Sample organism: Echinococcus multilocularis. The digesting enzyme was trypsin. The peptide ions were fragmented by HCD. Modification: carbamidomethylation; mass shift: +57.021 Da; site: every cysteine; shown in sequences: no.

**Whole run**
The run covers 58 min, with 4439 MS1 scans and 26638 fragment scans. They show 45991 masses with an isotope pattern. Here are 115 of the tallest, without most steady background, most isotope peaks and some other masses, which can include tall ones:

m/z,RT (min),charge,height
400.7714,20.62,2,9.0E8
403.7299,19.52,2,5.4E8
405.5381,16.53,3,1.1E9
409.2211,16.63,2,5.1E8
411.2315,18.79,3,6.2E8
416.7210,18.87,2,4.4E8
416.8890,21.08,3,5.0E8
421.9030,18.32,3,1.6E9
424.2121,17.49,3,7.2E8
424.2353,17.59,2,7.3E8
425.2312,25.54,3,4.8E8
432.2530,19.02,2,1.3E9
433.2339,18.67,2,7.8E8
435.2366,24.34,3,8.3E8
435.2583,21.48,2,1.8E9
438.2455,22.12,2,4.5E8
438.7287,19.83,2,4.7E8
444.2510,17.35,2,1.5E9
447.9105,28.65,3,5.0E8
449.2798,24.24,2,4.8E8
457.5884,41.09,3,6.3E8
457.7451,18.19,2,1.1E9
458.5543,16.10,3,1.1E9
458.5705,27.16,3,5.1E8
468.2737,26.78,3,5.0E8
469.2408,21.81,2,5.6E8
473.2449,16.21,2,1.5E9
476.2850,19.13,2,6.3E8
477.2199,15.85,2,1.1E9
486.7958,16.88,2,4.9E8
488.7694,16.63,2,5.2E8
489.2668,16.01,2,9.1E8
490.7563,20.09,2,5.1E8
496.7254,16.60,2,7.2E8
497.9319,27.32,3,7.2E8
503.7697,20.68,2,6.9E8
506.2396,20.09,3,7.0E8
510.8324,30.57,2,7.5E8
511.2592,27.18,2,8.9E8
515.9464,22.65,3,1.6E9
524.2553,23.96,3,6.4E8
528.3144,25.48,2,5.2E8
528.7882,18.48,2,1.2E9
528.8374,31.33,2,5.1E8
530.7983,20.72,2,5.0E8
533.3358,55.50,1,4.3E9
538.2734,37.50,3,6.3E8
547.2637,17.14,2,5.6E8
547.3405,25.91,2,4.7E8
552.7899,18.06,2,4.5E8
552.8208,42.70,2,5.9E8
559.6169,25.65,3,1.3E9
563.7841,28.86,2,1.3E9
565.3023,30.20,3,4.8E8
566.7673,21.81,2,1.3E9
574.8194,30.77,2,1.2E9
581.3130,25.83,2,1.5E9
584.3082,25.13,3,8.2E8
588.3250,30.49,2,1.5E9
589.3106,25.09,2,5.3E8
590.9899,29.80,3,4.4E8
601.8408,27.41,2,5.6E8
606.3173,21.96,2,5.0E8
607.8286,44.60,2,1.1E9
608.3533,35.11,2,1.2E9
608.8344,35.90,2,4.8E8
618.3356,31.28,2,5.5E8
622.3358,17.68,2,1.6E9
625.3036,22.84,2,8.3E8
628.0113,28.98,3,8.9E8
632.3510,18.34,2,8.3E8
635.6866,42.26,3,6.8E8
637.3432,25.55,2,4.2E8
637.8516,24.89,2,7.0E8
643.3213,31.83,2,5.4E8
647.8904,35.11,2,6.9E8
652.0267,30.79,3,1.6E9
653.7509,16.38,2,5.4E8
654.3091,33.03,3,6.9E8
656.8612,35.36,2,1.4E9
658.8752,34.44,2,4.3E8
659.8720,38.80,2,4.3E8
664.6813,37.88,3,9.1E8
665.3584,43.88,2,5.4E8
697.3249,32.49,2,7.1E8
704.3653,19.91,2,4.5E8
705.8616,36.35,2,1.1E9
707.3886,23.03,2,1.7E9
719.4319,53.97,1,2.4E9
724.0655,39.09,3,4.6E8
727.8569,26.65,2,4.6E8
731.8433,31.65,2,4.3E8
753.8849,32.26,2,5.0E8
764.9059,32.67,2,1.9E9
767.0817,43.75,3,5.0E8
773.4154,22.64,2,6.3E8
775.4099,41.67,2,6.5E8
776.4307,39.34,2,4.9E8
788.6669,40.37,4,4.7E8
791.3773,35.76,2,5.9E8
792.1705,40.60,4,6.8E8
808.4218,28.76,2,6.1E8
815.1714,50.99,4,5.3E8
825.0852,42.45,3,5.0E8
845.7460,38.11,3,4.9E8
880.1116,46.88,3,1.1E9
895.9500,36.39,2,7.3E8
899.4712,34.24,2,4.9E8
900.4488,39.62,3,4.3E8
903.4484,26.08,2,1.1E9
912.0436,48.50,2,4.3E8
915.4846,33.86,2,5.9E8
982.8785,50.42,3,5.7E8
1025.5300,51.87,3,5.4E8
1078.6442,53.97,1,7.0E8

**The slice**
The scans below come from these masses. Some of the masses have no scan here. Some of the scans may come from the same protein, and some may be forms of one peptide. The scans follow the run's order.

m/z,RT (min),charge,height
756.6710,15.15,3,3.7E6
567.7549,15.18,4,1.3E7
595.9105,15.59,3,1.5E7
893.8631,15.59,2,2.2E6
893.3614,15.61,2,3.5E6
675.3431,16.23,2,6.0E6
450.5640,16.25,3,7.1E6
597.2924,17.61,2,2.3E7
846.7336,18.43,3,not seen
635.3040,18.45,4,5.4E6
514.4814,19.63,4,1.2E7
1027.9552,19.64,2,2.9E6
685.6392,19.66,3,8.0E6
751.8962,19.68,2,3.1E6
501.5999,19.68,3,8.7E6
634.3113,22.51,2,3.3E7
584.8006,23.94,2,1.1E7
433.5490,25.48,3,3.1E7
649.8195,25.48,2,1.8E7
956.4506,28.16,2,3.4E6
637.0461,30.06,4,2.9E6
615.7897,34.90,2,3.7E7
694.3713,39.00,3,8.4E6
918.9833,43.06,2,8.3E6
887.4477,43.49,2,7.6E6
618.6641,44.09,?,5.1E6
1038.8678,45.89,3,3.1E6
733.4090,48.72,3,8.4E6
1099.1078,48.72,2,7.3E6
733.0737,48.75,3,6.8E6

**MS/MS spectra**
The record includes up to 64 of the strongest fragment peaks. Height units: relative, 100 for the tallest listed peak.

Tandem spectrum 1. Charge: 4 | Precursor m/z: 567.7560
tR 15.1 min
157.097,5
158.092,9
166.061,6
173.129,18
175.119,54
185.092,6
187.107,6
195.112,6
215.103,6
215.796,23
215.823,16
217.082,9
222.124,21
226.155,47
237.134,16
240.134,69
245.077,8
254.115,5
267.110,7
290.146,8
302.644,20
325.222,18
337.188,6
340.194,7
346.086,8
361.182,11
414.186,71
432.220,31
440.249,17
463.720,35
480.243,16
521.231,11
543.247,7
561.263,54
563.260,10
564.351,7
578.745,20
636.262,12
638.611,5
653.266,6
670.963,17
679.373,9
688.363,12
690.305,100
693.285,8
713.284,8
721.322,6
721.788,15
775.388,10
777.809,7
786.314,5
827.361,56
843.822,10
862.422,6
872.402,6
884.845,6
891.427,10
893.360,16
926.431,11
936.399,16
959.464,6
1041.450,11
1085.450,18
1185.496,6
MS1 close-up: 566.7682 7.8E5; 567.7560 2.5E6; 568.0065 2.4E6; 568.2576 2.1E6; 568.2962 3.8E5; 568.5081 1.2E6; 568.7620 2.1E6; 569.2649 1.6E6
Top hit: EKPKVDEGNDDDVHEEAADR (very strong, 99%)
Source protein: Hsp90 chaperone protein kinase-targeting subunit (EmuJ_000920400, A0A068YH70)
Fragment annotation: 175.119 = y1, 290.146 = y2, 361.182 = y3, 432.220 = y4, 561.263 = y5, 690.305 = y6, 827.361 = y7, 414.186 = y7^2+, 926.431 = y8, 463.720 = y8^2+, 1041.450 = y9, 521.231 = y9^2+, 578.745 = y10^2+, 636.262 = y11^2+, 693.285 = y12^2+, 721.788 = y13^2+, 786.314 = y14^2+, 843.822 = y15^2+, 893.360 = y16^2+, 638.611 = y17^3+, 670.963 = y18^3+, 721.322 = b13^2+, 158.092 = y1-NH3, 543.247 = y5-H2O, 713.284 = y13-NH3^2+, 777.809 = y14-NH3^2+, 884.845 = y16-NH3^2+, 240.134 = b2-H2O, 337.188 = b3-H2O, 564.351 = b5-H2O, 679.373 = b6-H2O, 340.194 = b6-H2O^2+, 563.260 = parent-H2O^4+, 187.107 = VD-CO internal, 215.103 = VD internal, 217.082 = DE-CO internal, 226.155 = KP internal, 237.134 = VH internal, 245.077 = DE internal, 267.110 = HE internal, 325.222 = PKV internal, 346.086 = DDD internal, 440.249 = PKVD internal

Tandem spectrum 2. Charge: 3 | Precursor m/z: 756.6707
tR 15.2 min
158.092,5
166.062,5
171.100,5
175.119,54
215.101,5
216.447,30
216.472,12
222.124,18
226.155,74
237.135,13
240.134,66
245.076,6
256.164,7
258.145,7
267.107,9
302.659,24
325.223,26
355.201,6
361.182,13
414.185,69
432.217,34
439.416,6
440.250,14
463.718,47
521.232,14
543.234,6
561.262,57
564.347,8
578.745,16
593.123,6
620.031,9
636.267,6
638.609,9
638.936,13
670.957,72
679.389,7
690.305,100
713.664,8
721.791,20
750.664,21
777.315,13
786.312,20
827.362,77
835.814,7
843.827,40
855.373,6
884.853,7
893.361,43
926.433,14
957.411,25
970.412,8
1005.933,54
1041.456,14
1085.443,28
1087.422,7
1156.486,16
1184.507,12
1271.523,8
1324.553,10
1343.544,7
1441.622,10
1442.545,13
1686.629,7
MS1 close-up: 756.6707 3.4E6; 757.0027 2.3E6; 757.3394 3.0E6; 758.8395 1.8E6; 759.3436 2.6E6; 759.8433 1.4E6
Same neutral mass as scan 1, at another charge and at about the same time. Shared peaks include that scan's y9^2+, y10^2+, y13^2+, y14^2+, y15^2+, y16^2+, y17^3+ and y18^3+.
Top hit: EKPKVDEGNDDDVHEEAADR (very strong, 99%)
Source protein: Hsp90 chaperone protein kinase-targeting subunit (EmuJ_000920400, A0A068YH70)
Fragment annotation: 175.119 = y1, 361.182 = y3, 432.217 = y4, 561.262 = y5, 690.305 = y6, 827.362 = y7, 414.185 = y7^2+, 926.433 = y8, 463.718 = y8^2+, 1041.456 = y9, 521.232 = y9^2+, 1156.486 = y10, 578.745 = y10^2+, 721.791 = y13^2+, 786.312 = y14^2+, 843.827 = y15^2+, 893.361 = y16^2+, 957.411 = y17^2+, 638.609 = y17^3+, 1005.933 = y18^2+, 670.957 = y18^3+, 258.145 = b2, 158.092 = y1-NH3, 884.853 = y16-NH3^2+, 240.134 = b2-H2O, 564.347 = b5-H2O, 1324.553 = b12-H2O, 750.664 = parent-H2O^3+, 215.101 = VD internal, 226.155 = KP internal, 237.135 = VH internal, 245.076 = DE internal, 267.107 = HE internal, 325.223 = PKV internal, 440.250 = PKVD internal

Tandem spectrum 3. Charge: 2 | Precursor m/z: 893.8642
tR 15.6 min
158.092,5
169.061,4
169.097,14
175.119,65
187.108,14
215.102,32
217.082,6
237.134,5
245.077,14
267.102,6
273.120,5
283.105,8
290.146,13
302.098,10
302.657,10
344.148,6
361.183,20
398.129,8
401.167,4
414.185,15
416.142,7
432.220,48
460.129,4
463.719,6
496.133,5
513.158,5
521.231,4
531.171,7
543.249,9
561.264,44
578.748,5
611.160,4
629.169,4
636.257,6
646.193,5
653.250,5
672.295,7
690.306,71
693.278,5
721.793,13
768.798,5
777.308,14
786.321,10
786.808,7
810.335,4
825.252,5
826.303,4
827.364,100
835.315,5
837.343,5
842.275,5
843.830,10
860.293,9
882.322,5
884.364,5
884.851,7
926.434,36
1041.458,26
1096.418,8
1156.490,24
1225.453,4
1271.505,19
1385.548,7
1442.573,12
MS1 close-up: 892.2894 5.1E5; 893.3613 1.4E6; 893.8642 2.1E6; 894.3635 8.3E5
Top hit: VDEGNDDDVHEEAADR via the M+1 peak (very strong, 99%)
Source protein: Hsp90 chaperone protein kinase-targeting subunit (EmuJ_000920400, A0A068YH70)
Fragment annotation: 175.119 = y1, 290.146 = y2, 361.183 = y3, 432.220 = y4, 561.264 = y5, 690.306 = y6, 827.364 = y7, 926.434 = y8, 463.719 = y8^2+, 1041.458 = y9, 521.231 = y9^2+, 1156.490 = y10, 578.748 = y10^2+, 1271.505 = y11, 636.257 = y11^2+, 1385.548 = y12, 693.278 = y12^2+, 1442.573 = y13, 721.793 = y13^2+, 786.321 = y14^2+, 843.830 = y15^2+, 215.102 = b2, 344.148 = b3, 401.167 = b4, 860.293 = b8, 1096.418 = b10, 1225.453 = b11, 158.092 = y1-NH3, 273.120 = y2-NH3, 543.249 = y5-H2O, 672.295 = y6-H2O, 810.335 = y7-NH3, 777.308 = y14-H2O^2+, 835.315 = y15-NH3^2+, 842.275 = b8-H2O, 187.108 = a2, 884.364 = parent-H2O^2+, 884.851 = parent-NH3^2+, 217.082 = DE-CO internal, 237.134 = VH internal, 245.077 = DE internal, 302.098 = DEG internal, 416.142 = DEGN internal, 460.129 = NDDD internal

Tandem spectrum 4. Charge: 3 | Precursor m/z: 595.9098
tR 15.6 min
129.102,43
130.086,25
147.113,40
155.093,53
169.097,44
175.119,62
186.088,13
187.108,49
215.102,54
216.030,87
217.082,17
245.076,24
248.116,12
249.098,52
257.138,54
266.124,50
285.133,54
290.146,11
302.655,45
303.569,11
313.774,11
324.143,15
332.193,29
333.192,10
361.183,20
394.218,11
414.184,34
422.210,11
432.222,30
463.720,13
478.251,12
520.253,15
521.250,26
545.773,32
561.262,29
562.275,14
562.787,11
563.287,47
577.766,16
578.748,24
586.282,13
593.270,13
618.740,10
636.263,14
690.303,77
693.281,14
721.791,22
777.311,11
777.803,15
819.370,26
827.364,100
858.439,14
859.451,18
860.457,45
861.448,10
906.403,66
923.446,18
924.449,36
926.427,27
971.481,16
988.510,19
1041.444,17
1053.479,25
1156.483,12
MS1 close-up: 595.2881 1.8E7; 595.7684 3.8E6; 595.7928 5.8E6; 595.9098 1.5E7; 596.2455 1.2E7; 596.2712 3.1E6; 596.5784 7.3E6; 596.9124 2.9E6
Against scan 2, this peptide measures about 482.28 Da lighter. Recurring here: that scan's y7, y7^2+, y8, y8^2+, y9, y10, y10^2+ and y13^2+.
Top hit: VDEGNDDDVHEEAADR (very strong, 99%)
Source protein: Hsp90 chaperone protein kinase-targeting subunit (EmuJ_000920400, A0A068YH70)
Fragment annotation: 175.119 = y1, 290.146 = y2, 361.183 = y3, 432.222 = y4, 561.262 = y5, 690.303 = y6, 827.364 = y7, 414.184 = y7^2+, 926.427 = y8, 463.720 = y8^2+, 1041.444 = y9, 1156.483 = y10, 578.748 = y10^2+, 636.263 = y11^2+, 693.281 = y12^2+, 721.791 = y13^2+, 215.102 = b2, 777.311 = y14-H2O^2+, 777.803 = y14-NH3^2+, 187.108 = a2
Probably mixed in: HFSPEDETTK (2+), giving 147.113 = y1, 285.133 = b2, 478.251 = y4, 819.370 = y7, 906.403 = y8, 1053.479 = y9

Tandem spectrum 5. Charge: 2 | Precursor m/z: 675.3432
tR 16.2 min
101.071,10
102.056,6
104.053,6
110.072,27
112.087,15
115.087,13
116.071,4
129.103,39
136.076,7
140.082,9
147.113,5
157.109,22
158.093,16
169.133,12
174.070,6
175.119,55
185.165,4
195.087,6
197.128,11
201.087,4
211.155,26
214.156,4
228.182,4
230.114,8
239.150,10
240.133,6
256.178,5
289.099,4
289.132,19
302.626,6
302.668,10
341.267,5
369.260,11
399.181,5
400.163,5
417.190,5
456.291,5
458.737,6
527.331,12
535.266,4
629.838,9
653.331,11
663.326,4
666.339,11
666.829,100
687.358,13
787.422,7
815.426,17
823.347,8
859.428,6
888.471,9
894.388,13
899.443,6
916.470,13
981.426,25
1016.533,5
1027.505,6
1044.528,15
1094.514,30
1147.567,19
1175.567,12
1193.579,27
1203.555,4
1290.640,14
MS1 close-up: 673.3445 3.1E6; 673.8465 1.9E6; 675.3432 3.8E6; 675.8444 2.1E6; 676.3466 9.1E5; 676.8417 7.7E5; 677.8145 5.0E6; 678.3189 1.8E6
Top hit: RVISACQTQMR (very strong, 99%)
Source protein: Alpha adducin (EmuJ_000104300, A0A087VY88)
Fragment annotation: 175.119 = y1, 535.266 = y4, 663.326 = y5, 823.347 = y6, 894.388 = y7, 981.426 = y8, 1094.514 = y9, 1193.579 = y10, 256.178 = b2, 369.260 = b3, 456.291 = b4, 527.331 = b5, 687.358 = b6, 815.426 = b7, 916.470 = b8, 458.737 = b8^2+, 1044.528 = b9, 1175.567 = b10, 157.109 = y1-H2O, 158.093 = y1-NH3, 289.132 = y2-NH3, 417.190 = y3-NH3, 239.150 = b2-NH3, 899.443 = b8-NH3, 1027.505 = b9-NH3, 228.182 = a2, 341.267 = a3, 787.422 = a7, 888.471 = a8, 1016.533 = a9, 1147.567 = a10, 666.339 = parent-H2O^2+, 666.829 = parent-NH3^2+, 230.114 = QT internal, 289.099 = CQ internal, 101.071 = imm(Q), 104.053 = imm(M), 112.087 = imm(R-NH3)

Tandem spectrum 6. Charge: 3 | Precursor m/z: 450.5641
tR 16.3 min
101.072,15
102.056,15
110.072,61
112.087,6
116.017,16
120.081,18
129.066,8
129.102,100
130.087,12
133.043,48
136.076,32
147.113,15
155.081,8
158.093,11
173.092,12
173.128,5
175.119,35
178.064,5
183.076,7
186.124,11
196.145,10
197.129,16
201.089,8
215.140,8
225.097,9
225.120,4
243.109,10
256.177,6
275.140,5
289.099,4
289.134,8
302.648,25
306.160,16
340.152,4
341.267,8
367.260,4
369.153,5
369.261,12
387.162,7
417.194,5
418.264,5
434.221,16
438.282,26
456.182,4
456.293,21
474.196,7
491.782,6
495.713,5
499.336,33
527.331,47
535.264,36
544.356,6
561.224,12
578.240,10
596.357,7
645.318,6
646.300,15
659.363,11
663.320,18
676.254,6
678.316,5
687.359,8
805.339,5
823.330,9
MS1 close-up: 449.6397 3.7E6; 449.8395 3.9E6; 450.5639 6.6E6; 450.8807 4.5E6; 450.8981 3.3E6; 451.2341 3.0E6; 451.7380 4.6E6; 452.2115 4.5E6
The same neutral mass as scan 5, in a different charge state and at about the same time. Shared peaks include scan 5's b2, b3, b4, b5, b6, y1, y4 and y5.
Top hit: RVISACQTQMR (very strong, 99%)
Source protein: Alpha adducin (EmuJ_000104300, A0A087VY88)
Fragment annotation: 175.119 = y1, 306.160 = y2, 434.221 = y3, 535.264 = y4, 663.320 = y5, 256.177 = b2, 369.261 = b3, 456.293 = b4, 527.331 = b5, 687.359 = b6, 158.093 = y1-NH3, 289.134 = y2-NH3, 417.194 = y3-NH3, 645.318 = y5-H2O, 646.300 = y5-NH3, 805.339 = y6-H2O, 120.081 = b2-NH3^2+, 438.282 = b4-H2O, 341.267 = a3, 499.336 = a5, 659.363 = a6, 101.072 = imm(Q), 112.087 = imm(R-NH3), 133.043 = imm(C(cam))
Probably mixed in: QLTGKFDSSGSHS (3+), giving 243.109 = y2, 387.162 = y4, 474.196 = y5, 561.224 = y6, 676.254 = y7

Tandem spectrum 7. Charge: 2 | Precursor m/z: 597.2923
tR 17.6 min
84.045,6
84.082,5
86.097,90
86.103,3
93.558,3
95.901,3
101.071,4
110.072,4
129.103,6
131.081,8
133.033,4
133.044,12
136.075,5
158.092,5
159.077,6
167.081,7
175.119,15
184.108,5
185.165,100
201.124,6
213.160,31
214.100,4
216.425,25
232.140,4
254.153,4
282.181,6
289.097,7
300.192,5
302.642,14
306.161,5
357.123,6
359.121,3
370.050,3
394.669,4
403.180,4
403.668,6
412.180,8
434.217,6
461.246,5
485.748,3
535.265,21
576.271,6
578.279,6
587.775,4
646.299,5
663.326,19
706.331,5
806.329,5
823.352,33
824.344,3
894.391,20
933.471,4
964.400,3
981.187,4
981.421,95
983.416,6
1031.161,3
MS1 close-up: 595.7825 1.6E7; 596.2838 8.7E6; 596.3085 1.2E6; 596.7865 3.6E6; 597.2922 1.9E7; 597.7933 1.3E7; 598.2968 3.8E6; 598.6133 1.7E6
Relative to scan 6, the neutral mass is about 156.10 Da lighter. Recurring here: that scan's y1, y2, y3, y4 and y5. Shifted by that mass: scan 6's b3 to 213.160 (b2 here), b4 to 300.192 (b3 here).
Top hit: VISACQTQMR (very strong, 99%)
Source protein: Alpha adducin (EmuJ_000104300, A0A087VY88)
Fragment annotation: 175.119 = y1, 306.161 = y2, 434.217 = y3, 535.265 = y4, 663.326 = y5, 823.352 = y6, 412.180 = y6^2+, 894.391 = y7, 981.421 = y8, 213.160 = b2, 300.192 = b3, 158.092 = y1-NH3, 646.299 = y5-NH3, 806.329 = y6-NH3, 403.180 = y6-H2O^2+, 403.668 = y6-NH3^2+, 964.400 = y8-NH3, 282.181 = b3-H2O, 185.165 = a2, 131.081 = SA-CO internal, 159.077 = SA internal, 201.124 = IS internal, 289.097 = CQ internal, 84.045 = imm(Q-NH3), 86.097 = imm(L/I), 101.071 = imm(Q), 133.044 = imm(C(cam))

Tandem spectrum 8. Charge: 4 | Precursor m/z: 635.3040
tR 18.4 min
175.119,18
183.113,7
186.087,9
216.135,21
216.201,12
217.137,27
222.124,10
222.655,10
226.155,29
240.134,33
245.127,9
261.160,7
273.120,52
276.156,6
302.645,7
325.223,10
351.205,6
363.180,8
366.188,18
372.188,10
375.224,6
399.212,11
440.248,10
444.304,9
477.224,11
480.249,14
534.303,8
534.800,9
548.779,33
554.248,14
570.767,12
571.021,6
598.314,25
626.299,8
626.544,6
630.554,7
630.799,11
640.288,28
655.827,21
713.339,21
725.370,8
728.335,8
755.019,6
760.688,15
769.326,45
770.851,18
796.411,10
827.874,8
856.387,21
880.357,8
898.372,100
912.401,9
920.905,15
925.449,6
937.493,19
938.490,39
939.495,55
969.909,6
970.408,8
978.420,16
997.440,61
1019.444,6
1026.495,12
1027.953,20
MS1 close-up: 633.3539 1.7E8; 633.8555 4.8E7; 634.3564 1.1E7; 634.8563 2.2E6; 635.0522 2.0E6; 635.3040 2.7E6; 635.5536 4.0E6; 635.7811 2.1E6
Top hit: EKPKVDEGNDDDVHEEAADRLR via the M+1 peak (very strong, 99%)
Source protein: Hsp90 chaperone protein kinase-targeting subunit (EmuJ_000920400, A0A068YH70)
Fragment annotation: 175.119 = y1, 444.304 = y3, 222.655 = y3^2+, 351.205 = y6^2+, 480.249 = y8^2+, 548.779 = y9^2+, 366.188 = y9^3+, 598.314 = y10^2+, 399.212 = y10^3+, 655.827 = y11^2+, 713.339 = y12^2+, 770.851 = y13^2+, 827.874 = y14^2+, 856.387 = y15^2+, 920.905 = y16^2+, 978.420 = y17^2+, 1027.953 = y18^2+, 728.335 = y19^3+, 760.688 = y20^3+, 570.767 = y20^4+, 912.401 = y16-NH3^2+, 969.909 = y17-NH3^2+, 1019.444 = y18-NH3^2+, 240.134 = b2-H2O, 630.554 = parent-H2O^4+, 630.799 = parent-NH3^4+, 325.223 = PKV internal, 440.248 = PKVD internal, 571.021 = y20^4+ iso1, 970.408 = y17-NH3^2+ iso1

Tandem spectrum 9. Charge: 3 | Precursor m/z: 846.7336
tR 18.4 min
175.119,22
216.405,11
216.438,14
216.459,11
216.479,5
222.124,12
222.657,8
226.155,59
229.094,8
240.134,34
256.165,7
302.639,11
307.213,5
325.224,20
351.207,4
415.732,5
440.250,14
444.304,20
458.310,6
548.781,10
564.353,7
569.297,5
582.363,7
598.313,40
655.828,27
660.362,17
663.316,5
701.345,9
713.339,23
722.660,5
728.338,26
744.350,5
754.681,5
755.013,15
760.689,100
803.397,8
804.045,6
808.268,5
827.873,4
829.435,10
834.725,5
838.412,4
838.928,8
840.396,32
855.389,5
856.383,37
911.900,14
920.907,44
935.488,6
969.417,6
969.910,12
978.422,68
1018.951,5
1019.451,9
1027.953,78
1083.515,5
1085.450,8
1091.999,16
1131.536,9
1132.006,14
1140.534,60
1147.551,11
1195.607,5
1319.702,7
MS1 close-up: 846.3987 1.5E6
Top hit: EKPKVDEGNDDDVHEEAADRLR via the M+1 peak (very strong, 99%)
Source protein: Hsp90 chaperone protein kinase-targeting subunit (EmuJ_000920400, A0A068YH70)
Fragment annotation: 175.119 = y1, 444.304 = y3, 222.657 = y3^2+, 351.207 = y6^2+, 415.732 = y7^2+, 548.781 = y9^2+, 1195.607 = y10, 598.313 = y10^2+, 655.828 = y11^2+, 713.339 = y12^2+, 827.873 = y14^2+, 856.383 = y15^2+, 920.907 = y16^2+, 978.422 = y17^2+, 1027.953 = y18^2+, 1091.999 = y19^2+, 728.338 = y19^3+, 1140.534 = y20^2+, 760.689 = y20^3+, 582.363 = b5, 911.900 = y16-H2O^2+, 969.417 = y17-H2O^2+, 969.910 = y17-NH3^2+, 1018.951 = y18-H2O^2+, 1019.451 = y18-NH3^2+, 1131.536 = y20-H2O^2+, 1132.006 = y20-NH3^2+, 240.134 = b2-H2O, 564.353 = b5-H2O, 840.396 = parent-H2O^3+, 226.155 = KP internal, 325.224 = PKV internal, 440.250 = PKVD internal, 569.297 = PKVDE internal

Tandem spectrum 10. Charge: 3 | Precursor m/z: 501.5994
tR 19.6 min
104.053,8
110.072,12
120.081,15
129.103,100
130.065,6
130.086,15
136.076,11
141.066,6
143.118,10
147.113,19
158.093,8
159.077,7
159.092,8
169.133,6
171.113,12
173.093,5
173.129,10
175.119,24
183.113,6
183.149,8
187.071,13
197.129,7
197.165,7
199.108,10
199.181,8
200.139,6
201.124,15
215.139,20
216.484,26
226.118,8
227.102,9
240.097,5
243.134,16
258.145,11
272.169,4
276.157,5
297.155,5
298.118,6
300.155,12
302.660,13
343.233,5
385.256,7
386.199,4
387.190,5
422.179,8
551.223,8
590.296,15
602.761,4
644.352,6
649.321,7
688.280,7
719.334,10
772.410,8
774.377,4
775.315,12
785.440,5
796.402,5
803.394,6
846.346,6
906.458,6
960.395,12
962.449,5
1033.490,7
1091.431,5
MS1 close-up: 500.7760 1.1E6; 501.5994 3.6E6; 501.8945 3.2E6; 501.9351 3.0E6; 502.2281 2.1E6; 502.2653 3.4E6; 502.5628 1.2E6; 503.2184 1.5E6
Top hit: KLEVADKEWQEK (very strong, 99%)
Source protein: Hsp90 chaperone protein kinase-targeting subunit (EmuJ_000920400, A0A068YH70)
Fragment annotation: 147.113 = y1, 276.157 = y2, 590.296 = y4, 719.334 = y5, 962.449 = y7, 1033.490 = y8, 129.103 = y1-H2O, 130.086 = y1-NH3, 258.145 = y2-H2O, 386.199 = y3-H2O, 387.190 = y3-NH3, 343.233 = a3, 159.092 = imm(W)
Probably mixed in: LGELMNASHESCR (3+), giving 171.113 = b2, 175.119 = y1, 300.155 = b3, 422.179 = y3, 551.223 = y4, 688.280 = y5, 775.315 = y6, 846.346 = y7, 960.395 = y8, 1091.431 = y9

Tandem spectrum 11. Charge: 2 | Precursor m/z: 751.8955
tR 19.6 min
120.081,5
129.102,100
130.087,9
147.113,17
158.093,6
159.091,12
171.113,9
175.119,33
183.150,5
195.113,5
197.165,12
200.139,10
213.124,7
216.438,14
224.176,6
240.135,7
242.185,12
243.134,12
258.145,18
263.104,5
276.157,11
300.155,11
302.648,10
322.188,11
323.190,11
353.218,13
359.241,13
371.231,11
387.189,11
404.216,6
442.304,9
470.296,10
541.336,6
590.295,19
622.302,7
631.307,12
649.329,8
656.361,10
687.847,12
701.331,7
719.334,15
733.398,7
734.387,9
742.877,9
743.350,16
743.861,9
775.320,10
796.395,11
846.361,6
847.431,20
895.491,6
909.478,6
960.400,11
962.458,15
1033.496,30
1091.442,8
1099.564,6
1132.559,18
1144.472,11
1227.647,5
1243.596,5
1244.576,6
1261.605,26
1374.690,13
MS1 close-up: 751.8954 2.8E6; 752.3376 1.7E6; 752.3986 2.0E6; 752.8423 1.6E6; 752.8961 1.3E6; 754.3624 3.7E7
Same neutral mass as scan 10, at another charge and at about the same time. Recurring here: that scan's y1, y2, y4, y5, y7 and y8.
Top hit: KLEVADKEWQEK (very strong, 99%)
Source protein: Hsp90 chaperone protein kinase-targeting subunit (EmuJ_000920400, A0A068YH70)
Fragment annotation: 147.113 = y1, 276.157 = y2, 404.216 = y3, 590.295 = y4, 719.334 = y5, 847.431 = y6, 962.458 = y7, 1033.496 = y8, 1132.559 = y9, 1261.605 = y10, 631.307 = y10^2+, 1374.690 = y11, 687.847 = y11^2+, 242.185 = b2, 371.231 = b3, 470.296 = b4, 541.336 = b5, 656.361 = b6, 1099.564 = b9, 1227.647 = b10, 129.102 = y1-H2O, 130.087 = y1-NH3, 258.145 = y2-H2O, 387.189 = y3-NH3, 701.331 = y5-H2O, 1243.596 = y10-H2O, 1244.576 = y10-NH3, 622.302 = y10-H2O^2+, 224.176 = b2-H2O, 353.218 = b3-H2O, 895.491 = b8-H2O, 442.304 = a4, 171.113 = VA internal, 243.134 = LE internal, 300.155 = EVA internal, 159.091 = imm(W)

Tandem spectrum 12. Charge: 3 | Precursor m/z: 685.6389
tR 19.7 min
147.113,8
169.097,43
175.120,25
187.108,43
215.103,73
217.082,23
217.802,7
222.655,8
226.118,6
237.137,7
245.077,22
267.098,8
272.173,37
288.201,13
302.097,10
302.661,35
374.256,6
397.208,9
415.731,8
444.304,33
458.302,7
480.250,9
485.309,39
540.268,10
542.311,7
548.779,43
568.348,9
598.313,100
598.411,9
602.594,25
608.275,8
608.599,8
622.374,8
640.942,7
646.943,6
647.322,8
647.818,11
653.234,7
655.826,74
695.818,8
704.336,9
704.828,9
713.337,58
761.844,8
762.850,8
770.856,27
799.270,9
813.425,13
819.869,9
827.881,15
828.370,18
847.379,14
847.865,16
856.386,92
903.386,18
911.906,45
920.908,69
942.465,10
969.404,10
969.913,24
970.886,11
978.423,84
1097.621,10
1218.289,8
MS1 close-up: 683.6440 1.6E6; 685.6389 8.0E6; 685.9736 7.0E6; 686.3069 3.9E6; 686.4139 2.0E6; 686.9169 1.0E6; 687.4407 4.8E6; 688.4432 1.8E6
Against scan 4, the neutral mass is about 269.19 Da heavier. Recurring here: that scan's b2 and y1. Shifted by that mass, divided by the ion's charge: that scan's y7^2+ to 548.779 (y9^2+ here), y8^2+ to 598.313 (y10^2+ here), y10^2+ to 713.337 (y12^2+ here), y11^2+ to 770.856 (y13^2+ here), y12^2+ to 827.881 (y14^2+ here).
Top hit: VDEGNDDDVHEEAADRLR (very strong, 99%)
Source protein: Hsp90 chaperone protein kinase-targeting subunit (EmuJ_000920400, A0A068YH70)
Fragment annotation: 175.120 = y1, 288.201 = y2, 444.304 = y3, 222.655 = y3^2+, 415.731 = y7^2+, 480.250 = y8^2+, 548.779 = y9^2+, 598.313 = y10^2+, 655.826 = y11^2+, 713.337 = y12^2+, 770.856 = y13^2+, 827.881 = y14^2+, 856.386 = y15^2+, 920.908 = y16^2+, 978.423 = y17^2+, 215.103 = b2, 542.311 = y4-NH3, 813.425 = y7-NH3, 942.465 = y8-NH3, 540.268 = y9-NH3^2+, 647.322 = y11-NH3^2+, 704.336 = y12-H2O^2+, 704.828 = y12-NH3^2+, 761.844 = y13-H2O^2+, 847.379 = y15-H2O^2+, 847.865 = y15-NH3^2+, 911.906 = y16-H2O^2+, 969.404 = y17-H2O^2+, 969.913 = y17-NH3^2+, 187.108 = a2, 217.082 = DE-CO internal, 237.137 = VH internal, 245.077 = DE internal, 302.097 = DEG internal, 647.818 = y11-NH3^2+ iso1

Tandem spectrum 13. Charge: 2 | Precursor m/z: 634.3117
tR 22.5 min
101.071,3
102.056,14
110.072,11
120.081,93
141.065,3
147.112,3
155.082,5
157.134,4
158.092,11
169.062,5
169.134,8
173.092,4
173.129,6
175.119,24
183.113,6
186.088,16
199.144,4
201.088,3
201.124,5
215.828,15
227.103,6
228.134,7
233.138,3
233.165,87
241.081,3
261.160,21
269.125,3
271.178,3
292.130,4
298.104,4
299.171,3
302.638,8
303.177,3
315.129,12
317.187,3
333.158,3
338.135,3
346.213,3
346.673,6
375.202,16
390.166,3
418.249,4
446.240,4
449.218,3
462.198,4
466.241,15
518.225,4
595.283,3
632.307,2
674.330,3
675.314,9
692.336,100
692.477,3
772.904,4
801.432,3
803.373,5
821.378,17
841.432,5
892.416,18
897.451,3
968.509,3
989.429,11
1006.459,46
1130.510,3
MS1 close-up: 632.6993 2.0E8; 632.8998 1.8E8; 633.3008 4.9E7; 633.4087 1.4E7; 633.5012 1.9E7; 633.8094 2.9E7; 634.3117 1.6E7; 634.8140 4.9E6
Top hit: FINAEPEYQR via the M+1 peak (very strong, 99%)
Source protein: Hsp90 chaperone protein kinase-targeting subunit (EmuJ_000920400, A0A068YH70)
Fragment annotation: 175.119 = y1, 303.177 = y2, 466.241 = y3, 595.283 = y4, 692.336 = y5, 346.673 = y5^2+, 821.378 = y6, 892.416 = y7, 1006.459 = y8, 261.160 = b2, 375.202 = b3, 446.240 = b4, 158.092 = y1-NH3, 449.218 = y3-NH3, 674.330 = y5-H2O, 675.314 = y5-NH3, 803.373 = y6-H2O, 989.429 = y8-NH3, 233.165 = a2, 173.092 = AE-CO internal, 186.088 = NA internal, 201.088 = AE internal, 227.103 = EP internal, 228.134 = IN internal, 292.130 = YQ internal, 299.171 = INA internal, 315.129 = NAE internal, 390.166 = PEY internal, 518.225 = PEYQ internal, 101.071 = imm(Q), 102.056 = imm(E), 120.081 = imm(F)

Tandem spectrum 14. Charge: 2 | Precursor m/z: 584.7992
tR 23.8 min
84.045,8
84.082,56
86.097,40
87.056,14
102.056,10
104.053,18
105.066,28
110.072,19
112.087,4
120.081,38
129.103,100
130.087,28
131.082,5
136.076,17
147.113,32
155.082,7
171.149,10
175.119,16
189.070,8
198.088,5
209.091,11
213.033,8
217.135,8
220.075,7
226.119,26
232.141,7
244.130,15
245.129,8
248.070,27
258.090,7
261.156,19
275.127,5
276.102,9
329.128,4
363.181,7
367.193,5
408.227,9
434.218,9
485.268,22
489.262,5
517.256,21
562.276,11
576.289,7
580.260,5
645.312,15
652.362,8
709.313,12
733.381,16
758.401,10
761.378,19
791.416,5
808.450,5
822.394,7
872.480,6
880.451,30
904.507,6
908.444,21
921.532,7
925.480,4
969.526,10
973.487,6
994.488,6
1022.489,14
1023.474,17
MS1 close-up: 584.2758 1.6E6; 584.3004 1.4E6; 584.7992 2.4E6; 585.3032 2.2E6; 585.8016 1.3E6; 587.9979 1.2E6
Top hit: SCIRPFFNK (very strong, 99%)
Source protein: Hsp90 chaperone protein kinase-targeting subunit (EmuJ_000920400, A0A068YH70)
Fragment annotation: 147.113 = y1, 261.156 = y2, 408.227 = y3, 808.450 = y6, 921.532 = y7, 248.070 = b2, 517.256 = b4, 761.378 = b6, 908.444 = b7, 1022.489 = b8, 129.103 = y1-H2O, 130.087 = y1-NH3, 244.130 = y2-NH3, 791.416 = y6-NH3, 904.507 = y7-NH3, 220.075 = a2, 489.262 = a4, 733.381 = a6, 880.451 = a7, 994.488 = a8, 576.289 = parent-NH3^2+, 84.082 = imm(K-NH3), 86.097 = imm(L/I), 87.056 = imm(N), 112.087 = imm(R-NH3), 120.081 = imm(F)

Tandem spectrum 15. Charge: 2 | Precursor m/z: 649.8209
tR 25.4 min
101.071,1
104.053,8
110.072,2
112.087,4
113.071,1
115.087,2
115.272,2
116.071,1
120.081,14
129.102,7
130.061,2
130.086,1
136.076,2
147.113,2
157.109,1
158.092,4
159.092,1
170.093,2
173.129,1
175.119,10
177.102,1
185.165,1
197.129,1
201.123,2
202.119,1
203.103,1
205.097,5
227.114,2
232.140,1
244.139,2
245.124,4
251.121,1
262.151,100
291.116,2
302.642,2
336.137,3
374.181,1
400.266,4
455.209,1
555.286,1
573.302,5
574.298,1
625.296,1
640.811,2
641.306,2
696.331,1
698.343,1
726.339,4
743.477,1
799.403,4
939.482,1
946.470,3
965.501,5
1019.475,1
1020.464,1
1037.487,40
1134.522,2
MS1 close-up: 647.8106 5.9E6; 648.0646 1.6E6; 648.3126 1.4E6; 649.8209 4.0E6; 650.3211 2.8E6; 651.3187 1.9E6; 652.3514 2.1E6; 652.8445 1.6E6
Top hit: FGMFSRPVDSR (very strong, 99%)
Source protein: Hsp90 chaperone protein kinase-targeting subunit (EmuJ_000920400, A0A068YH70)
Fragment annotation: 175.119 = y1, 262.151 = y2, 573.302 = y5, 205.097 = b2, 336.137 = b3, 726.339 = b6, 1037.487 = b9, 157.109 = y1-H2O, 158.092 = y1-NH3, 244.139 = y2-H2O, 245.124 = y2-NH3, 555.286 = y5-H2O, 799.403 = y7-NH3, 946.470 = y8-NH3, 1019.475 = b9-H2O, 1020.464 = b9-NH3, 177.102 = a2, 698.343 = a6, 640.811 = parent-H2O^2+, 641.306 = parent-NH3^2+, 197.129 = PV internal, 104.053 = imm(M), 112.087 = imm(R-NH3), 120.081 = imm(F)

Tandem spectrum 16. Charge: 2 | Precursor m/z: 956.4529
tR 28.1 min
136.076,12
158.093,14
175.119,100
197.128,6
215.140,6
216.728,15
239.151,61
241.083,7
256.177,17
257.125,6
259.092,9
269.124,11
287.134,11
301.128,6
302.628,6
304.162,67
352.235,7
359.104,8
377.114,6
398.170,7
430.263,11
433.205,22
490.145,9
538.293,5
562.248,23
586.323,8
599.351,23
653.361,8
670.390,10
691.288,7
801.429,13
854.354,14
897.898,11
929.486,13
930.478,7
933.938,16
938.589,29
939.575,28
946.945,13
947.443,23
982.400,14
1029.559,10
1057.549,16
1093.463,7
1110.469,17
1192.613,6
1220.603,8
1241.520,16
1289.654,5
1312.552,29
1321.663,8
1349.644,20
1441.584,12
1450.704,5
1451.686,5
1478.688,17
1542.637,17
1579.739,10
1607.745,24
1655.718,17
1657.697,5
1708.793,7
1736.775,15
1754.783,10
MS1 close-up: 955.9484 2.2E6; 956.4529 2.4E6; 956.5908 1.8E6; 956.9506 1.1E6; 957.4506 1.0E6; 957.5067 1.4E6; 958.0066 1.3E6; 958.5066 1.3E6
Top hit: VRLTEAMQQYEEEER via the M+1 peak (very strong, 99%)
Source protein: Hsp90 chaperone protein kinase-targeting subunit (EmuJ_000920400, A0A068YH70)
Fragment annotation: 175.119 = y1, 304.162 = y2, 433.205 = y3, 562.248 = y4, 691.288 = y5, 854.354 = y6, 982.400 = y7, 1110.469 = y8, 1241.520 = y9, 1312.552 = y10, 1441.584 = y11, 1542.637 = y12, 1655.718 = y13, 256.177 = b2, 599.351 = b5, 670.390 = b6, 801.429 = b7, 929.486 = b8, 1057.549 = b9, 1220.603 = b10, 1349.644 = b11, 1478.688 = b12, 1607.745 = b13, 1736.775 = b14, 158.093 = y1-NH3, 287.134 = y2-NH3, 897.898 = y14-NH3^2+, 239.151 = b2-NH3, 352.235 = b3-NH3, 653.361 = b6-NH3, 1192.613 = a10, 1321.663 = a11, 1450.704 = a12, 1579.739 = a13, 1708.793 = a14, 946.945 = parent-H2O^2+, 947.443 = parent-NH3^2+, 197.128 = LT-H2O internal, 215.140 = LT internal, 241.083 = EE-H2O internal, 257.125 = QQ internal, 259.092 = EE internal, 136.076 = imm(Y)

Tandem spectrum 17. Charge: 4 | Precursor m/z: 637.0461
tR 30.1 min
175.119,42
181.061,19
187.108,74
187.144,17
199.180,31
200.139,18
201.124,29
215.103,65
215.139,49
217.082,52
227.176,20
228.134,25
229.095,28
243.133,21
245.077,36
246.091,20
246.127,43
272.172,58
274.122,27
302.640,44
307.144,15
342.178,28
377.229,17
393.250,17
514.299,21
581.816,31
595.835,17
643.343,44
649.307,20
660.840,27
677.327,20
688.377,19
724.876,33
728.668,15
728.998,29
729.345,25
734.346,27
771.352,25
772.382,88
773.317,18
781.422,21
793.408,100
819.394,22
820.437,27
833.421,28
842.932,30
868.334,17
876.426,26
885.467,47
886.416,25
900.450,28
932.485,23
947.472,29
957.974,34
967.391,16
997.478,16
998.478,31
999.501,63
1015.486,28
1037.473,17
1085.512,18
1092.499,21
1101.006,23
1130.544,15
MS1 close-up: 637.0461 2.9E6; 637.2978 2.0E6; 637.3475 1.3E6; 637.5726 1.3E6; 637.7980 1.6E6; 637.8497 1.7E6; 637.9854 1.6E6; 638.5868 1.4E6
Top hit: VDEGNDDDVHEEAADRLRDFVK via the M+1 peak (strong, 90%)
Source protein: Hsp90 chaperone protein kinase-targeting subunit (EmuJ_000920400, A0A068YH70)
Fragment annotation: 393.250 = y3, 595.835 = y10^2+, 724.876 = y12^2+, 793.408 = y13^2+, 842.932 = y14^2+, 900.450 = y15^2+, 957.974 = y16^2+, 1015.486 = y17^2+, 677.327 = y17^3+, 1101.006 = y19^2+, 734.346 = y19^3+, 215.103 = b2, 246.127 = y4-NH3^2+, 1092.499 = y19-NH3^2+, 187.108 = a2

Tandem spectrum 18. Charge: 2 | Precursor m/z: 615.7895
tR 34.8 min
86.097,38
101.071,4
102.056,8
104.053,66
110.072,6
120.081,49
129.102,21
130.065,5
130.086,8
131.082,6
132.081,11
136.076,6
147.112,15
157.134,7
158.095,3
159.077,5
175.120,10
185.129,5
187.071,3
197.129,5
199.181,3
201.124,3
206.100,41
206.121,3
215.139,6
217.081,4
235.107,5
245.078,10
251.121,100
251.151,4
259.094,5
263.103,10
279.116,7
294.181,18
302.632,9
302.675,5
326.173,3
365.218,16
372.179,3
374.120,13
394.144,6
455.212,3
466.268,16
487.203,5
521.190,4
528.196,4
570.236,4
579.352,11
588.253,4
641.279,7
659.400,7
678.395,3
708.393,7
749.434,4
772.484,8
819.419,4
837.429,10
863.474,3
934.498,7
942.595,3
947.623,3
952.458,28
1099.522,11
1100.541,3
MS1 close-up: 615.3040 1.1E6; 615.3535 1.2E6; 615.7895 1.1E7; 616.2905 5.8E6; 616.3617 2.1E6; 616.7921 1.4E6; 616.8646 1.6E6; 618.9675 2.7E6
Top hit: MFDEELTAFK (very strong, 99%)
Source protein: Hsp90 chaperone protein kinase-targeting subunit (EmuJ_000920400, A0A068YH70)
Fragment annotation: 147.112 = y1, 294.181 = y2, 365.218 = y3, 466.268 = y4, 579.352 = y5, 708.393 = y6, 837.429 = y7, 952.458 = y8, 1099.522 = y9, 279.116 = b2, 394.144 = b3, 129.102 = y1-H2O, 130.086 = y1-NH3, 819.419 = y7-H2O, 251.121 = a2, 197.129 = LT-H2O internal, 215.139 = LT internal, 217.081 = DE-CO internal, 235.107 = FD-CO internal, 245.078 = DE internal, 259.094 = EE internal, 263.103 = FD internal, 372.179 = EEL internal, 374.120 = DEE internal, 487.203 = DEEL internal, 521.190 = FDEE internal, 86.097 = imm(L/I), 102.056 = imm(E), 104.053 = imm(M), 120.081 = imm(F)

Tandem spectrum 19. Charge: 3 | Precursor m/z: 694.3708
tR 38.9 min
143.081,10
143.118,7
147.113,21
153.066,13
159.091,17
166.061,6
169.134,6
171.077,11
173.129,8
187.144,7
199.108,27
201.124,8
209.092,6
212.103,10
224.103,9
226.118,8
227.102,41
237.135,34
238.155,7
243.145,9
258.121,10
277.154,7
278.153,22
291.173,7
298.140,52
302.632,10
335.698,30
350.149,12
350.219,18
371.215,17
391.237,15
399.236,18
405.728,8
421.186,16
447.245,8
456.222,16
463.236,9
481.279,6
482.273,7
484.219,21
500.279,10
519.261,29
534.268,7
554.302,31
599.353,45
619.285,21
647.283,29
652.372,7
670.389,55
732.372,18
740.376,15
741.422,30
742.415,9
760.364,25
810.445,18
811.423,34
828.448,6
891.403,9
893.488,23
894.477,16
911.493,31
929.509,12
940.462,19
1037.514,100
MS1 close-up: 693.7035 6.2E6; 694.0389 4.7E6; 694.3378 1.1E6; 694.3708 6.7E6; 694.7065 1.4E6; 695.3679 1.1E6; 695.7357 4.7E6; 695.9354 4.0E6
Top hit: NKGVTVAASTIPEAWYLMK via the M+2 peak (very strong, 99%)
Source protein: Alpha adducin (EmuJ_000104300, A0A087VY88)
Fragment annotation: 147.113 = y1, 278.153 = y2, 391.237 = y3, 554.302 = y4, 740.376 = y5, 811.423 = y6, 940.462 = y7, 1037.514 = y8, 519.261 = y8^2+, 243.145 = b2, 399.236 = b4, 500.279 = b5, 599.353 = b6, 670.389 = b7, 335.698 = b7^2+, 741.422 = b8, 371.215 = b8^2+, 828.448 = b9, 929.509 = b10, 732.372 = y13-NH3^2+, 226.118 = b2-NH3, 482.273 = b5-H2O, 291.173 = b6-H2O^2+, 652.372 = b7-H2O, 810.445 = b9-H2O, 405.728 = b9-H2O^2+, 911.493 = b10-H2O, 143.081 = AA internal, 173.129 = VT-CO internal, 199.108 = PE-CO internal, 201.124 = VT internal, 209.092 = PE-H2O internal, 227.102 = PE internal, 277.154 = YL internal, 298.140 = PEA internal, 350.149 = WY internal, 421.186 = AWY internal, 463.236 = WYL internal, 484.219 = PEAW internal, 534.268 = AWYL internal, 647.283 = PEAWY internal, 760.364 = PEAWYL internal, 159.091 = imm(W)

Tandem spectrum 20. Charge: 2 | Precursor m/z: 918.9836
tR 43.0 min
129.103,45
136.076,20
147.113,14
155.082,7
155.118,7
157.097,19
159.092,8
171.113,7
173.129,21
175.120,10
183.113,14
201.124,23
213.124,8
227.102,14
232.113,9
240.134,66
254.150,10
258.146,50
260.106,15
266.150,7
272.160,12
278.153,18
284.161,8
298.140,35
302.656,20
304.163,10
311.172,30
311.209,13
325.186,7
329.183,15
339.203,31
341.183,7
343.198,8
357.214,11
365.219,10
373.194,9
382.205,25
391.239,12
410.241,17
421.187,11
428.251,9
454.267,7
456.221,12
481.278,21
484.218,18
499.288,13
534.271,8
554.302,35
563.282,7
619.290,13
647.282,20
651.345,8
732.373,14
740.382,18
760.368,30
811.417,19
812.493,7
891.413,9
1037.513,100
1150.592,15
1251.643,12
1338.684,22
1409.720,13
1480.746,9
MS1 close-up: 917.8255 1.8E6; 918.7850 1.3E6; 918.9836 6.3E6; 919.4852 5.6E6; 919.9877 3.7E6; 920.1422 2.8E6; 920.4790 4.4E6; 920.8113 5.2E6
Top hit: GVTVAASTIPEAWYLMK (very strong, 99%)
Source protein: Alpha adducin (EmuJ_000104300, A0A087VY88)
Fragment annotation: 147.113 = y1, 278.153 = y2, 391.239 = y3, 554.302 = y4, 740.382 = y5, 811.417 = y6, 1037.513 = y8, 1150.592 = y9, 1251.643 = y10, 1338.684 = y11, 1409.720 = y12, 1480.746 = y13, 157.097 = b2, 258.146 = b3, 357.214 = b4, 428.251 = b5, 499.288 = b6, 732.373 = y13-NH3^2+, 240.134 = b3-H2O, 339.203 = b4-H2O, 410.241 = b5-H2O, 481.278 = b6-H2O, 129.103 = a2, 171.113 = VA internal, 173.129 = VT-CO internal, 183.113 = VT-H2O internal, 201.124 = VT internal, 227.102 = PE internal, 254.150 = TVA-H2O internal, 272.160 = TVA internal, 298.140 = PEA internal, 329.183 = VAAS internal, 343.198 = TVAA internal, 421.187 = AWY internal, 484.218 = PEAW internal, 534.271 = AWYL internal, 647.282 = PEAWY internal, 760.368 = PEAWYL internal, 136.076 = imm(Y), 159.092 = imm(W)

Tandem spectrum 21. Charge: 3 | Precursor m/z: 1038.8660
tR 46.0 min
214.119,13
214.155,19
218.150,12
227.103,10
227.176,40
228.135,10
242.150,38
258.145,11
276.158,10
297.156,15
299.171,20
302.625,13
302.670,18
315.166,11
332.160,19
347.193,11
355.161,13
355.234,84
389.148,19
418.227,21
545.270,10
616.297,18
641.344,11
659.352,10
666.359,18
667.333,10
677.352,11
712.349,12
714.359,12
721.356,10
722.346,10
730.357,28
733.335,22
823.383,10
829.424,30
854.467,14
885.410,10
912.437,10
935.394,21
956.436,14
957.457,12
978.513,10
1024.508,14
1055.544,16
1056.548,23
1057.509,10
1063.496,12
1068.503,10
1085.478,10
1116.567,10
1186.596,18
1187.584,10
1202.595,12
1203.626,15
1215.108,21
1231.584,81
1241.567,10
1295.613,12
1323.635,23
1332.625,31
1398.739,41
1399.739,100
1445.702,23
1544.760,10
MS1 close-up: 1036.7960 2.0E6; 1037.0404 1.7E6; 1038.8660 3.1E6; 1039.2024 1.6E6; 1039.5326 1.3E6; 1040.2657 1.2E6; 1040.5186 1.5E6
Top hit: LLQLGCGPNLLNEFVLTPAKSDAEDAAEK via the M+1 peak (very strong, 99%)
Source protein: Alpha adducin (EmuJ_000104300, A0A087VY88)
Fragment annotation: 276.158 = y2, 347.193 = y3, 418.227 = y4, 733.335 = y7, 935.394 = y9, 1063.496 = y10, 1231.584 = y12, 616.297 = y12^2+, 1332.625 = y13, 1445.702 = y14, 1544.760 = y15, 1024.508 = y19^2+, 1186.596 = y22^2+, 1215.108 = y23^2+, 1323.635 = y25^2+, 227.176 = b2, 355.234 = b3, 258.145 = y2-H2O, 714.359 = y14-H2O^2+, 299.171 = QLG internal

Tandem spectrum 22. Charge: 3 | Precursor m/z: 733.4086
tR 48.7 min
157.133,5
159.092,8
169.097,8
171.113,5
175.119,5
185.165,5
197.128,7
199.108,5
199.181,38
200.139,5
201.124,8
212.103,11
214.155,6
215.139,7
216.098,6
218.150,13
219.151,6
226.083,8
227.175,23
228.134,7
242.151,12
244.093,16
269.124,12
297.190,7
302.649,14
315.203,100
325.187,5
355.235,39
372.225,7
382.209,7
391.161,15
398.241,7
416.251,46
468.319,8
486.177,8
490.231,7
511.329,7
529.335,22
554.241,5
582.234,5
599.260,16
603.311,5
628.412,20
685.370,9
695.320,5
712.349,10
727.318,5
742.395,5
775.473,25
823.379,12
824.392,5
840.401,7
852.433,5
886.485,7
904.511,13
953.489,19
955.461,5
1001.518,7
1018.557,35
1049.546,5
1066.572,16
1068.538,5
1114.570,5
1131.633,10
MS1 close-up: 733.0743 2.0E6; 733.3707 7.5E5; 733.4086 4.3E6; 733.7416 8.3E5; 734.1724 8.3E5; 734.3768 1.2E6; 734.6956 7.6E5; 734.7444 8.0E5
Top hit: LLQLGCGPNLLNEFVLTPAK via the M+1 peak (very strong, 99%)
Source protein: Alpha adducin (EmuJ_000104300, A0A087VY88)
Fragment annotation: 218.150 = y2, 315.203 = y3, 416.251 = y4, 529.335 = y5, 775.473 = y7, 904.511 = y8, 1018.557 = y9, 1131.633 = y10, 227.175 = b2, 355.235 = b3, 468.319 = b4, 685.370 = b6, 742.395 = b7, 953.489 = b9, 1066.572 = b10, 200.139 = y2-H2O, 201.124 = y2-NH3, 297.190 = y3-H2O, 398.241 = y4-H2O, 511.329 = y5-H2O, 1049.546 = b10-NH3, 199.181 = a2, 169.097 = PA internal, 171.113 = LG internal, 197.128 = LT-H2O internal, 199.108 = TP internal, 212.103 = PN internal, 214.155 = LQ-CO internal, 215.139 = LT internal, 216.098 = NE-CO internal, 226.083 = NE-H2O internal, 228.134 = NL internal, 242.151 = LQ internal, 244.093 = NE internal, 269.124 = GPN internal, 325.187 = PNL internal, 382.209 = GPNL internal, 391.161 = NEF internal, 490.231 = NEFV internal

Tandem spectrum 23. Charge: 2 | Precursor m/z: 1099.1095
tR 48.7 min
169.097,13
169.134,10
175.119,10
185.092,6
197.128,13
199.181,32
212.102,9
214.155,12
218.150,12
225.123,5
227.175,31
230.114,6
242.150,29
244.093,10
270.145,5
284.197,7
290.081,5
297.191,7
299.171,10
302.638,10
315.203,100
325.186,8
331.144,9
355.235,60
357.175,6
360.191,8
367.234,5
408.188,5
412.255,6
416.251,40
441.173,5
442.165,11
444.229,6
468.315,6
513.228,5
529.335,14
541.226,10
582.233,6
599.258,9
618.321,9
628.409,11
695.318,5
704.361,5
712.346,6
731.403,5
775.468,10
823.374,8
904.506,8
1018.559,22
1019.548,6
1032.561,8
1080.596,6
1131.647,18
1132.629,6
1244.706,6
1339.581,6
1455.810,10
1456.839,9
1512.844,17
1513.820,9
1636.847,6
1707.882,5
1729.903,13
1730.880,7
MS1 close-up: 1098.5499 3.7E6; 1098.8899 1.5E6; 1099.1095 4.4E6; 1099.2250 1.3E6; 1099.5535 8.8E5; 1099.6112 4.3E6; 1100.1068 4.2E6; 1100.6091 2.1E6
Top hit: LLQLGCGPNLLNEFVLTPAK (very strong, 99%)
Source protein: Alpha adducin (EmuJ_000104300, A0A087VY88)
Fragment annotation: 218.150 = y2, 315.203 = y3, 416.251 = y4, 529.335 = y5, 628.409 = y6, 775.468 = y7, 904.506 = y8, 1018.559 = y9, 1131.647 = y10, 1455.810 = y13, 1512.844 = y14, 1729.903 = y16, 227.175 = b2, 355.235 = b3, 468.315 = b4, 297.191 = y3-H2O, 199.181 = a2, 169.097 = PA internal, 212.102 = PN internal, 214.155 = LQ-CO internal, 242.150 = LQ internal, 244.093 = NE internal, 270.145 = TPA internal, 299.171 = QLG internal, 325.186 = PNL internal, 331.144 = LGC internal, 357.175 = LNE internal, 412.255 = LQLG internal

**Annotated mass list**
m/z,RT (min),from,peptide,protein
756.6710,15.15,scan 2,EKPKVDEGNDDDVHEEAADR,Hsp90 chaperone protein kinase-targeting subunit (A0A068YH70)
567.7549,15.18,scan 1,EKPKVDEGNDDDVHEEAADR,Hsp90 chaperone protein kinase-targeting subunit (A0A068YH70)
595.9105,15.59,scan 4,VDEGNDDDVHEEAADR,Hsp90 chaperone protein kinase-targeting subunit (A0A068YH70)
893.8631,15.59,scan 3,VDEGNDDDVHEEAADR via the M+1 peak,Hsp90 chaperone protein kinase-targeting subunit (A0A068YH70)
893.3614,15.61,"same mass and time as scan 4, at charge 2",VDEGNDDDVHEEAADR,Hsp90 chaperone protein kinase-targeting subunit (A0A068YH70)
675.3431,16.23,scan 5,RVISACQTQMR,Alpha adducin (A0A087VY88)
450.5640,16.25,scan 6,RVISACQTQMR,Alpha adducin (A0A087VY88)
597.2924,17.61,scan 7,VISACQTQMR,Alpha adducin (A0A087VY88)
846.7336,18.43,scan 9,EKPKVDEGNDDDVHEEAADRLR via the M+1 peak,Hsp90 chaperone protein kinase-targeting subunit (A0A068YH70)
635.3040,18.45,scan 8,EKPKVDEGNDDDVHEEAADRLR via the M+1 peak,Hsp90 chaperone protein kinase-targeting subunit (A0A068YH70)
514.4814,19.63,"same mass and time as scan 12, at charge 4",VDEGNDDDVHEEAADRLR,Hsp90 chaperone protein kinase-targeting subunit (A0A068YH70)
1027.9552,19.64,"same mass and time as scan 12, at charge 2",VDEGNDDDVHEEAADRLR,Hsp90 chaperone protein kinase-targeting subunit (A0A068YH70)
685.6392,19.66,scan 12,VDEGNDDDVHEEAADRLR,Hsp90 chaperone protein kinase-targeting subunit (A0A068YH70)
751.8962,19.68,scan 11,KLEVADKEWQEK,Hsp90 chaperone protein kinase-targeting subunit (A0A068YH70)
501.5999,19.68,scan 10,KLEVADKEWQEK,Hsp90 chaperone protein kinase-targeting subunit (A0A068YH70)
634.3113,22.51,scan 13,FINAEPEYQR via the M+1 peak,Hsp90 chaperone protein kinase-targeting subunit (A0A068YH70)
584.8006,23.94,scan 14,SCIRPFFNK,Hsp90 chaperone protein kinase-targeting subunit (A0A068YH70)
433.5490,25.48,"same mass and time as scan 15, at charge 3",FGMFSRPVDSR,Hsp90 chaperone protein kinase-targeting subunit (A0A068YH70)
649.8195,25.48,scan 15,FGMFSRPVDSR,Hsp90 chaperone protein kinase-targeting subunit (A0A068YH70)
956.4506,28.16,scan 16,VRLTEAMQQYEEEER via the M+1 peak,Hsp90 chaperone protein kinase-targeting subunit (A0A068YH70)
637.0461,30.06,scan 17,VDEGNDDDVHEEAADRLRDFVK via the M+1 peak,Hsp90 chaperone protein kinase-targeting subunit (A0A068YH70)
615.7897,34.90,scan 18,MFDEELTAFK,Hsp90 chaperone protein kinase-targeting subunit (A0A068YH70)
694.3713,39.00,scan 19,NKGVTVAASTIPEAWYLMK via the M+2 peak,Alpha adducin (A0A087VY88)
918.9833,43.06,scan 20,GVTVAASTIPEAWYLMK,Alpha adducin (A0A087VY88)
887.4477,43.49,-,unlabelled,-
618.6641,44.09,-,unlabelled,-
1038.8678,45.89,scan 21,LLQLGCGPNLLNEFVLTPAKSDAEDAAEK via the M+1 peak,Alpha adducin (A0A087VY88)
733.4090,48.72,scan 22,LLQLGCGPNLLNEFVLTPAK via the M+1 peak,Alpha adducin (A0A087VY88)
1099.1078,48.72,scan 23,LLQLGCGPNLLNEFVLTPAK,Alpha adducin (A0A087VY88)
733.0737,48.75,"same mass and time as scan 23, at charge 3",LLQLGCGPNLLNEFVLTPAK,Alpha adducin (A0A087VY88)

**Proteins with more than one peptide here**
- Scans 1, 2, 3, 4, 8, 9, 10, 11, 12, 13, 14, 15, 16, 17 and 18: 11 peptides of Hsp90 chaperone protein kinase-targeting subunit (EmuJ_000920400, A0A068YH70). These scans cover residues 87-98, 133-158, 167-177, 237-265 and 274-288 of its 398 residues.
- Scans 5, 6, 7, 19, 20, 21, 22 and 23: 6 peptides of Alpha adducin (EmuJ_000104300, A0A087VY88). These scans cover residues 248-306 of its 635 residues.